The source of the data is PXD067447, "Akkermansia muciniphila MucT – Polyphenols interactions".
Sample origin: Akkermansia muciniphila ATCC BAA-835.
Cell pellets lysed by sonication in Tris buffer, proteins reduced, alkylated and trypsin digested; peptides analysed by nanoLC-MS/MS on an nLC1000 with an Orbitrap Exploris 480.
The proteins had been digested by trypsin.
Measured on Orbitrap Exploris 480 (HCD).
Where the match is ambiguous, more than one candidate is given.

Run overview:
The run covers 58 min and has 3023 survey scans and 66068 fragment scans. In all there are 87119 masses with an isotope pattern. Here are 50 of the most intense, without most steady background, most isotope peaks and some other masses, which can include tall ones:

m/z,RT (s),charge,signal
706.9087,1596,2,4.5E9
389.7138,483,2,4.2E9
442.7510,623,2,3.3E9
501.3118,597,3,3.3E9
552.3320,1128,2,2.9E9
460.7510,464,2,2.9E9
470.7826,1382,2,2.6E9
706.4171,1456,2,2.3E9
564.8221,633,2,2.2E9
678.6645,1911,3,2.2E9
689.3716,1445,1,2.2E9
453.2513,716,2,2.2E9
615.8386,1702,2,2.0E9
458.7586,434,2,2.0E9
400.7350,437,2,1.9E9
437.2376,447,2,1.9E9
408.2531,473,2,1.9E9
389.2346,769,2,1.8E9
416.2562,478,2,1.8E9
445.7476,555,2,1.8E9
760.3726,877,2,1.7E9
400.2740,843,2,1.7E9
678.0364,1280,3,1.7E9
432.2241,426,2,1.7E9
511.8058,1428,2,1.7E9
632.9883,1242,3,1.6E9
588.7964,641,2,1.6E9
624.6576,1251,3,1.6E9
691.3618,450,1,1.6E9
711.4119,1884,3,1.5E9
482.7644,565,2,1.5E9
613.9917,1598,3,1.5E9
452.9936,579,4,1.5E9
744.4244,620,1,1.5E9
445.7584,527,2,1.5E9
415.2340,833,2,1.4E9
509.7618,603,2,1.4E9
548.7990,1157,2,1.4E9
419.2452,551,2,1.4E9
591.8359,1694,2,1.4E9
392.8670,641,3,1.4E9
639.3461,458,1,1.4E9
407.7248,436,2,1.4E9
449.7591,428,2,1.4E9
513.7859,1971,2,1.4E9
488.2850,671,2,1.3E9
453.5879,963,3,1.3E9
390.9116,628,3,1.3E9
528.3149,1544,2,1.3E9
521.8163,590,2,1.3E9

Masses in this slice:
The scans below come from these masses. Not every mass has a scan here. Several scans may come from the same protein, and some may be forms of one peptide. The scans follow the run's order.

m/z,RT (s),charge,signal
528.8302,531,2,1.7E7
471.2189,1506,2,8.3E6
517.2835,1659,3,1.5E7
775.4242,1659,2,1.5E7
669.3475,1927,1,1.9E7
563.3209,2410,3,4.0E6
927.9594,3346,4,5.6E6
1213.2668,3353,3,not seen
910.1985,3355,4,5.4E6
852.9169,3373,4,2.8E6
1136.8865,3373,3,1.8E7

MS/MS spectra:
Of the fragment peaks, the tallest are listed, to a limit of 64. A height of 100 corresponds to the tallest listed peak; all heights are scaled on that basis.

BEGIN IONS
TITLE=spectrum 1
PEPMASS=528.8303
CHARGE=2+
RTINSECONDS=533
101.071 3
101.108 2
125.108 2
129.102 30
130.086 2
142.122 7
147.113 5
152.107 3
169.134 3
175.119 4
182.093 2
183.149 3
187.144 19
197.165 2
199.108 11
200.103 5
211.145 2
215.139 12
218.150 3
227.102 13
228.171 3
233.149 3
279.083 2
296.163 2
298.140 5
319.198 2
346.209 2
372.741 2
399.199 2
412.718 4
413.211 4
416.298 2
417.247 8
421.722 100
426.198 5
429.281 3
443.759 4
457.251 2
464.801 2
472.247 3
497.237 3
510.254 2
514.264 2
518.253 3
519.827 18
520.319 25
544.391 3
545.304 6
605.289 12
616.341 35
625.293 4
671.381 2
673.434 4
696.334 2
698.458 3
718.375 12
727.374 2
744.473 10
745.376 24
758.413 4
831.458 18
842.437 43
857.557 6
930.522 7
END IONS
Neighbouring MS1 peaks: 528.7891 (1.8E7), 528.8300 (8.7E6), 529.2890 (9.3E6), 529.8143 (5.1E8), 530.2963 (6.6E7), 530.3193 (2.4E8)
Candidate: QAIAEKLKR (confidence 0.99)
Interpreted peaks:
a1: 101.071
immonium K: 101.108
y1: 175.119
b2-H2O: 182.093
b2: 200.103
b3-NH3: 296.163
y6²⁺: 372.741
y3: 416.298
y7²⁺: 429.281
y8²⁺: 464.801
precursor-H2O²⁺: 519.827
precursor-NH3²⁺: 520.319
y4: 544.391
y5: 673.434
y6: 744.473
y7: 857.557
Another precursor seems to contribute: LTPEAQAQAK, 2+, precursor 528.79. Ions: y1 147.113, b2 215.139, y2 218.150, y3 346.209, y4 417.247, y5 545.304, y6 616.341, y8 842.437

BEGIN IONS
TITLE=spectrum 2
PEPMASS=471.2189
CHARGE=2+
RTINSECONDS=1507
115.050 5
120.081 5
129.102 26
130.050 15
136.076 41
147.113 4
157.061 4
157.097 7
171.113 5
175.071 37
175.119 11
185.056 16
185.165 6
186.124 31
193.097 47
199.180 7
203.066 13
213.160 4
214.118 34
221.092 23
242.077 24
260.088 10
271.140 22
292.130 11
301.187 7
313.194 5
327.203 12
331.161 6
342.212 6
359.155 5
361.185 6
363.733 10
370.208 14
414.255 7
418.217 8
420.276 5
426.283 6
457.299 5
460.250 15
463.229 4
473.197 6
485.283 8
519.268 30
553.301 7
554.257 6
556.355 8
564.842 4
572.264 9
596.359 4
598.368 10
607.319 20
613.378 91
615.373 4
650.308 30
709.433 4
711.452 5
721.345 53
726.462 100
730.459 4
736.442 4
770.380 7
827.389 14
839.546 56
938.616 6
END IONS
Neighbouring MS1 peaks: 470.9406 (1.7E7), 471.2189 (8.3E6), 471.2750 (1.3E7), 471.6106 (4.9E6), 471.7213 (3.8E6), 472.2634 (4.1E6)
Candidate: GYAMTGWR (confidence 0.99)
Interpreted peaks:
immonium Y: 136.076
y1: 175.119
a2: 193.097
b2: 221.092
b3: 292.130
y3: 418.217
y4: 519.268
y5: 650.308
y6: 721.345
Another precursor seems to contribute: DSGVNVIIGVRPGK, 3+, precursor 470.94. Ions: y1 147.113, b2 203.066, b3 260.088, y3 301.187, b4 359.155, b5 473.197, y5 556.355, b6 572.264, y6 613.378, y7 726.462, y8 839.546, y9 938.616

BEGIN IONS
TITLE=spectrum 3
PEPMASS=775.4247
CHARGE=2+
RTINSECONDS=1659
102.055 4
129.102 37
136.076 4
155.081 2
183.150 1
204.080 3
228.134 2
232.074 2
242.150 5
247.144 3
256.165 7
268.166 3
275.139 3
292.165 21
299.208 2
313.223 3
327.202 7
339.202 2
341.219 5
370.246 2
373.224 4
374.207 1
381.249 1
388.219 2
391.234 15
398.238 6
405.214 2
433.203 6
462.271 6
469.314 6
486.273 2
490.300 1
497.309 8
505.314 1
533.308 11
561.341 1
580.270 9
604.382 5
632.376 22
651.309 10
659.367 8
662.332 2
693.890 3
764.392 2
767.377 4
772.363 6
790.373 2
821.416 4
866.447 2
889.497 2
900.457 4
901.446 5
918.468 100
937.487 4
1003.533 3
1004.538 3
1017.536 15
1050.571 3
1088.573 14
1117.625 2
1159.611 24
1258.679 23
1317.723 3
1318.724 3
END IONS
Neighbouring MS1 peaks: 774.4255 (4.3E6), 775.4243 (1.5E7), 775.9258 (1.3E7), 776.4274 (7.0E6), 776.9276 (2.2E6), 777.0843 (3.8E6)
Candidate: YKVAAVPGIAFGNDK (confidence 0.99)
Interpreted peaks:
y1-H2O: 129.102
immonium Y: 136.076
internal PG: 155.081
internal VAA: 242.150
internal AVP: 268.166
b2-NH3: 275.139
b2: 292.165
internal KVA: 299.208
internal AAVP: 339.202
internal VAAV: 341.219
internal KVAA: 370.246
b3-H2O: 373.224
b3-NH3: 374.207
b3: 391.234
y4: 433.203
b4: 462.271
internal PGIAF: 486.273
a5: 505.314
b5: 533.308
y5: 580.270
a6: 604.382
b6: 632.376
y6: 651.309
y14²⁺: 693.890
y7: 764.392
y8: 821.416
y9-H2O: 900.457
y9-NH3: 901.446
y9: 918.468
y10: 1017.536
y11: 1088.573
y12: 1159.611
y13: 1258.679

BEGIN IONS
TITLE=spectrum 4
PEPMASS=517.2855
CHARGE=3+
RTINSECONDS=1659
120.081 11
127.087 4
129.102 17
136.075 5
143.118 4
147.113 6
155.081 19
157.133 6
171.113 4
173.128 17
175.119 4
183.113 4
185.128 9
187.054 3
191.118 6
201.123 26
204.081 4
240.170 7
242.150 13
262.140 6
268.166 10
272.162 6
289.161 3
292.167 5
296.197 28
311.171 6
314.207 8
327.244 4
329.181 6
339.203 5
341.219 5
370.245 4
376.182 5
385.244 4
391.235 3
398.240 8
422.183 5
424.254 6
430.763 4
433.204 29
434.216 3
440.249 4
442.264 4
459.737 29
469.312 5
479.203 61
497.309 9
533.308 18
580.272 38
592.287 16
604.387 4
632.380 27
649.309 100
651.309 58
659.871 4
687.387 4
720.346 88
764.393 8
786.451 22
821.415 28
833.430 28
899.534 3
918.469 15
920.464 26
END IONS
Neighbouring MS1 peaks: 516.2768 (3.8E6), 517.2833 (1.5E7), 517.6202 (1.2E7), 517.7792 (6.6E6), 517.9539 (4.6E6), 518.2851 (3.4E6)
Same neutral mass as scan 3, in a different charge state and at about the same time. The peaks in common include that scan's b5, b6, y4, y5, y6, y7, y8 and y9.
Candidate: YKVAAVPGIAFGNDK (confidence 0.99)
Interpreted peaks:
immonium F: 120.081
y1-H2O: 129.102
immonium Y: 136.075
y1: 147.113
internal VAA: 242.150
y2: 262.140
internal AVP: 268.166
b2: 292.167
internal AAVP: 339.203
internal VAAV: 341.219
internal KVAA: 370.245
y3: 376.182
b3: 391.235
y4: 433.204
y9²⁺: 459.737
b5: 533.308
y5: 580.272
b6: 632.380
y6: 651.309
y7: 764.393
b8: 786.451
y8: 821.415
b9: 899.534
y9: 918.469
Another precursor seems to contribute: LSLAGIGCGSR, 2+, precursor 517.28. Ions: y1 175.119, b2 201.123, b3 314.207, b4 385.244, y4 422.183, b5 442.264, y5 479.203, y6 592.287, y7 649.309, y8 720.346, y9 833.430, y10 920.464

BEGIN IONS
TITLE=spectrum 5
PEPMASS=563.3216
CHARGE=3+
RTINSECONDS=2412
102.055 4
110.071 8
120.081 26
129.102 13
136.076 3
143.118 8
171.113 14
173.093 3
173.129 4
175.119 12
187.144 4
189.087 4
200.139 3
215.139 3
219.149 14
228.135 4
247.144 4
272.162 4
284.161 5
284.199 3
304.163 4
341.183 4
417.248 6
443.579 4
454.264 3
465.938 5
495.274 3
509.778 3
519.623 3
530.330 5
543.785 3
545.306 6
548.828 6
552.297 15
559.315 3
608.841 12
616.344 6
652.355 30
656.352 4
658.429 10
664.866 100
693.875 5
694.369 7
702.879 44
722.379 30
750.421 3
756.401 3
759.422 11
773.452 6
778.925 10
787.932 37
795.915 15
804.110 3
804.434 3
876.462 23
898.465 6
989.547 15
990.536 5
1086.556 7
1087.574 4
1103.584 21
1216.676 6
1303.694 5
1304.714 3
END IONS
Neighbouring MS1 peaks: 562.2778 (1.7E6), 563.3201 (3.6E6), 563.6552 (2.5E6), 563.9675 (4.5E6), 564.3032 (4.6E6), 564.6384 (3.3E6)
Candidate: LGLTSLNLCDKLLER (confidence 0.99)
Interpreted peaks:
immonium E: 102.055
a2: 143.118
b2: 171.113
y1: 175.119
internal LT-CO: 187.144
internal TS: 189.087
internal LN-CO: 200.139
internal LT: 215.139
internal LN: 228.135
internal GLT: 272.162
b3: 284.199
y2: 304.163
y3: 417.248
b5-H2O: 454.264
y8²⁺: 495.274
y4: 530.330
y9-NH3²⁺: 543.785
y9²⁺: 552.297
y10²⁺: 608.841
y11²⁺: 652.355
y5: 658.429
y12-H2O²⁺: 693.875
y12-NH3²⁺: 694.369
y12²⁺: 702.879
y13-H2O²⁺: 750.421
y13²⁺: 759.422
y6: 773.452
y14-H2O²⁺: 778.925
y14²⁺: 787.932
y7: 876.462
b9-NH3: 898.465
y8: 989.547
y9-NH3: 1086.556
y9: 1103.584
y10: 1216.676
y11: 1303.694

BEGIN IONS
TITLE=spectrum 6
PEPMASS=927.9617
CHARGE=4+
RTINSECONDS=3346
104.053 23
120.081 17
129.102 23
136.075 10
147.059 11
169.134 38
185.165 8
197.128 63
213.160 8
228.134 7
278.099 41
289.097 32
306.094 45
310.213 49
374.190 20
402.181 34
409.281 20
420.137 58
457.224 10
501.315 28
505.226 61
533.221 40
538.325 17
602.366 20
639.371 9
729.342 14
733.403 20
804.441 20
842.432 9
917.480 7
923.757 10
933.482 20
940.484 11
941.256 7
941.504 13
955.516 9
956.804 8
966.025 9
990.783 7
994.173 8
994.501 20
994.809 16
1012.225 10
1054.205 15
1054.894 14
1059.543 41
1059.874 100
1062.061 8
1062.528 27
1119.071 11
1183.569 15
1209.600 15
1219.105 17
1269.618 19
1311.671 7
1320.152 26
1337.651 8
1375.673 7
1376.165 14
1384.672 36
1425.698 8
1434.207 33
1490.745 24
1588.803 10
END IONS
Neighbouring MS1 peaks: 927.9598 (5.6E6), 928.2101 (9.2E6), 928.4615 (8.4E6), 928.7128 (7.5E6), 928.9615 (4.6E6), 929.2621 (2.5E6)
Candidate: MC[Propionamide]GGIPVIVETTAENGWKLTAEQFEEAMTPRTK (confidence 0.70)
Interpreted peaks:
immonium M: 104.053
immonium F: 120.081
y1-H2O: 129.102
internal PV-CO: 169.134
internal VI-CO: 185.165
internal PV: 197.128
internal VI: 213.160
internal GGI: 228.134
a2: 278.099
internal C[Propionamide]GG: 289.097
b2: 306.094
internal IPV: 310.213
internal C[Propionamide]GGI: 402.181
internal PVIV: 409.281
b4: 420.137
y4: 501.315
a5: 505.226
b5: 533.221
internal PVIVE: 538.325
y5: 602.366
internal PVIVET: 639.371
b7: 729.342
y6: 733.403
y7: 804.441
b8: 842.432
y8: 933.482
y16²⁺: 940.484
b9: 941.504
y26³⁺: 994.173
y26³⁺ 13C: 994.501
y28³⁺: 1059.543
y28³⁺ 13C: 1059.874
y9: 1062.528
y19²⁺: 1119.071
y20²⁺: 1183.569
y10: 1209.600
y21²⁺: 1219.105
y22²⁺: 1269.618
y23²⁺: 1320.152
y11: 1337.651
y24-H2O²⁺: 1375.673
y24-NH3²⁺: 1376.165
y24²⁺: 1384.672
y25-NH3²⁺: 1425.698
y25²⁺: 1434.207
y26²⁺: 1490.745
y28²⁺: 1588.803

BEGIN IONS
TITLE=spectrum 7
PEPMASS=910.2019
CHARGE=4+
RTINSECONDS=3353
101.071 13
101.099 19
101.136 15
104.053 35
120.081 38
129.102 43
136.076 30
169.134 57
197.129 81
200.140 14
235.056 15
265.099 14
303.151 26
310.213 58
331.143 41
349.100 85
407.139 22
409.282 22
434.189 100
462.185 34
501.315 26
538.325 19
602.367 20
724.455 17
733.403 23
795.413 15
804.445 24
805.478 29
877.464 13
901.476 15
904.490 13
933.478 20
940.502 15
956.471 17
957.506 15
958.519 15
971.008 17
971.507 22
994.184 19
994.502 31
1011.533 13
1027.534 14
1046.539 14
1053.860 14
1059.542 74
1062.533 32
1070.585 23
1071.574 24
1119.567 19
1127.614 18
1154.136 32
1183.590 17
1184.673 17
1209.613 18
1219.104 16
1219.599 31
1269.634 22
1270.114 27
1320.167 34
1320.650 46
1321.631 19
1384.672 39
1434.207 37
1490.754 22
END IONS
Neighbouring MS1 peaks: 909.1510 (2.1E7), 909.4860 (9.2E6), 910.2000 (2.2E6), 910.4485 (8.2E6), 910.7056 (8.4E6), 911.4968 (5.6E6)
Candidate: MCGGIPVIVETTAENGWKLTAEQFEEAMTPRTK (confidence 0.99)
Interpreted peaks:
immonium Q: 101.071
immonium M: 104.053
immonium F: 120.081
y1-H2O: 129.102
b2: 235.056
internal IPV: 310.213
internal CGGI: 331.143
b4: 349.100
internal PVIV: 409.282
a5: 434.189
b5: 462.185
y4: 501.315
internal PVIVE: 538.325
y5: 602.367
y6: 733.403
y7: 804.445
y8: 933.478
y16²⁺: 940.502
y25³⁺: 956.471
y26³⁺: 994.184
y28³⁺: 1059.542
y9: 1062.533
y20²⁺: 1183.590
y10: 1209.613
y21²⁺: 1219.104
y21²⁺ 13C: 1219.599
y22²⁺: 1269.634
y23²⁺: 1320.167
y11-NH3: 1320.650
y24²⁺: 1384.672
y25²⁺: 1434.207
y26²⁺: 1490.754

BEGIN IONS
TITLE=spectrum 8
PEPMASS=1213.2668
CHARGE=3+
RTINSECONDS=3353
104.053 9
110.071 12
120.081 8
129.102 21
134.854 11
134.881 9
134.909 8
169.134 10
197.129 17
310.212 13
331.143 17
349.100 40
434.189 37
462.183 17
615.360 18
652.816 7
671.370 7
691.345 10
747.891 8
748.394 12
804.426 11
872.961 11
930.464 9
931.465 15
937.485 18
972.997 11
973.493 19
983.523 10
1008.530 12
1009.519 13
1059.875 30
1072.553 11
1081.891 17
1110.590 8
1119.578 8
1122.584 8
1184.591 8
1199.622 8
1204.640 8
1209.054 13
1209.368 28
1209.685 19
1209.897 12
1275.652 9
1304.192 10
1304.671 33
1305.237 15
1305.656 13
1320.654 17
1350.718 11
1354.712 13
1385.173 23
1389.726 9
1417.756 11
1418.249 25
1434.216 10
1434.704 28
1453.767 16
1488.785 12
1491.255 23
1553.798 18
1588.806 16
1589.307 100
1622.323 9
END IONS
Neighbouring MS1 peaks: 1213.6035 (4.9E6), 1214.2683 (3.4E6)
The same neutral mass as scan 7, in a different charge state and at about the same time. Recurring here: that scan's b4, b5, y7 and y25²⁺.
Candidate: MCGGIPVIVETTAENGWKLTAEQFEEAMTPRTK (confidence 0.60)
Interpreted peaks:
immonium M: 104.053
immonium F: 120.081
y1-H2O: 129.102
b4: 349.100
a5: 434.189
b5: 462.183
y7: 804.426
y16-H2O²⁺: 931.465
y25²⁺: 1434.216
y28²⁺: 1588.806

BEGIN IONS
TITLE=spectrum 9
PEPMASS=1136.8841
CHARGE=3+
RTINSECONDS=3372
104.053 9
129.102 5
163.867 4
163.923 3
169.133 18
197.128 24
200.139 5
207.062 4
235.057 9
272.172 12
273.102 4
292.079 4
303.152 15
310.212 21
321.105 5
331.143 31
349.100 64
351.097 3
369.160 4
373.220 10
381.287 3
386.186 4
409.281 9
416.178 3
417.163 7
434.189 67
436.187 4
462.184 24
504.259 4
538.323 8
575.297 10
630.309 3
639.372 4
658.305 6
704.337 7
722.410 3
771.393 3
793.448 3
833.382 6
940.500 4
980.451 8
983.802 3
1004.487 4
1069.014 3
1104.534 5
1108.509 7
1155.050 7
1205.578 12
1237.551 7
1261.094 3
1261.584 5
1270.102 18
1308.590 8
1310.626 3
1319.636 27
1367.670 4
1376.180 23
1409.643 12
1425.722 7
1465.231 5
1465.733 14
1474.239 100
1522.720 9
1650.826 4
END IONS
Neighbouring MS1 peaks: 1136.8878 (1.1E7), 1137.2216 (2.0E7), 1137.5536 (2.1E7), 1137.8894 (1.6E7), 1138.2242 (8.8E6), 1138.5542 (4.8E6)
Relative to scan 7, this peptide measures about 229.15 Da lighter. Recurring here: scan 7's b2, b4 and b5. Shifted by that mass: that scan's y4 to 272.172 (y2 here), y5 to 373.220 (y3 here), y6 to 504.259 (y4 here), y7 to 575.297 (y5 here), y8 to 704.337 (y6 here).
Candidate: MCGGIPVIVETTAENGWKLTAEQFEEAMTPR (confidence 0.99)
Interpreted peaks:
immonium M: 104.053
internal PV-CO: 169.133
internal PV: 197.128
a2: 207.062
b2: 235.057
y2: 272.172
b3: 292.079
internal IPV: 310.212
a4: 321.105
internal CGGI: 331.143
b4: 349.100
y3: 373.220
internal PVIV: 409.281
internal TAEN: 416.178
a5: 434.189
b5: 462.184
y4: 504.259
internal PVIVE: 538.323
y5: 575.297
a7: 630.309
internal PVIVET: 639.372
b7: 658.305
y6: 704.337
b8: 771.393
y7: 833.382
y8: 980.451
y17²⁺: 1004.487
y18²⁺: 1069.014
y19²⁺: 1104.534
y9: 1108.509
y20²⁺: 1155.050
y21²⁺: 1205.578
y10: 1237.551
y22-H2O²⁺: 1261.094
y22-NH3²⁺: 1261.584
y22²⁺: 1270.102
y11: 1308.590
y23-H2O²⁺: 1310.626
y23²⁺: 1319.636
y24-NH3²⁺: 1367.670
y24²⁺: 1376.180
y12: 1409.643
y26-H2O²⁺: 1465.231
y26-NH3²⁺: 1465.733
y26²⁺: 1474.239
y13: 1522.720
y14: 1650.826

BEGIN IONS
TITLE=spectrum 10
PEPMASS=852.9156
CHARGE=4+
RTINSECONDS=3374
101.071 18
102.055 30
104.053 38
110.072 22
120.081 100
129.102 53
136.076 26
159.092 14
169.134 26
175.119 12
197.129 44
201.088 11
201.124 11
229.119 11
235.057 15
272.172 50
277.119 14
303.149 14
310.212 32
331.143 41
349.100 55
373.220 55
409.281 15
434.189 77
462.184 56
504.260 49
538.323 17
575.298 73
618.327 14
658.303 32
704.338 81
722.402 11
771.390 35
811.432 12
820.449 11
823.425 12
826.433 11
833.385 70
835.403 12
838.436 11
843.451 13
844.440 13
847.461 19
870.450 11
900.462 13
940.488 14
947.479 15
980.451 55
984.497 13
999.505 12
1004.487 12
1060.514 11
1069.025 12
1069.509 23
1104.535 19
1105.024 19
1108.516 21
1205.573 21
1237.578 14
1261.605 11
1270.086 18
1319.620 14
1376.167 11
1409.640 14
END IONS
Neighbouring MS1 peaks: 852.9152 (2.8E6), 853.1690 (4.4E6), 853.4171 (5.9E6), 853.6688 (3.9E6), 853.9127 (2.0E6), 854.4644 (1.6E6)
Same neutral mass as scan 9, in a different charge state and at about the same time. Recurring here: that scan's y9, y12, y17²⁺, y19²⁺, y21²⁺, y22²⁺, y23²⁺ and y24²⁺.
Candidate: MCGGIPVIVETTAENGWKLTAEQFEEAMTPR (confidence 0.99)
Interpreted peaks:
immonium Q: 101.071
immonium E: 102.055
immonium M: 104.053
immonium F: 120.081
immonium W: 159.092
internal PV-CO: 169.134
y1: 175.119
internal PV: 197.129
internal AE: 201.088
internal VE-CO: 201.124
internal VE: 229.119
b2: 235.057
y2: 272.172
internal FE: 277.119
internal IPV: 310.212
internal CGGI: 331.143
b4: 349.100
y3: 373.220
internal PVIV: 409.281
a5: 434.189
b5: 462.184
y4: 504.260
internal PVIVE: 538.323
y5: 575.298
b7: 658.303
y6: 704.338
b8: 771.390
y7: 833.385
b9: 870.450
y8: 980.451
b10: 999.505
y17²⁺: 1004.487
y19²⁺: 1104.535
y9: 1108.516
y21²⁺: 1205.573
y22²⁺: 1270.086
y23²⁺: 1319.620
y24²⁺: 1376.167
y12: 1409.640

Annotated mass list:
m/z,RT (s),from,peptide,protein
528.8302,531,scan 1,QAIAEKLKR,Aminotransferase (B2ULM2)
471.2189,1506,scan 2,GYAMTGWR,Aminotransferase (B2ULM2)
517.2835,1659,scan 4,YKVAAVPGIAFGNDK,Aminotransferase (B2ULM2)
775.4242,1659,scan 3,YKVAAVPGIAFGNDK,Aminotransferase (B2ULM2)
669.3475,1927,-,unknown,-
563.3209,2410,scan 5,LGLTSLNLCDKLLER,Aminotransferase (B2ULM2)
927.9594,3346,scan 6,MC[Propionamide]GGIPVIVETTAENGWKLTAEQFEEAMTPRTK (uncertain),"Aminotransferase (B2ULM2), if the peptide is right"
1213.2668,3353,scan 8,MCGGIPVIVETTAENGWKLTAEQFEEAMTPRTK (uncertain),"Aminotransferase (B2ULM2), if the peptide is right"
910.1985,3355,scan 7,MCGGIPVIVETTAENGWKLTAEQFEEAMTPRTK,Aminotransferase (B2ULM2)
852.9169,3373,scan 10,MCGGIPVIVETTAENGWKLTAEQFEEAMTPR,Aminotransferase (B2ULM2)
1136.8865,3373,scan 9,MCGGIPVIVETTAENGWKLTAEQFEEAMTPR,Aminotransferase (B2ULM2)

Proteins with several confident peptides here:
- Scans 1, 2, 3, 4, 5, 7, 9 and 10: 6 peptides of Aminotransferase (Amuc_1589, B2ULM2). These scans cover residues 75-83, 134-166, 239-246 and 332-361 of its 388 residues. Scans 6 and 8 may belong here too.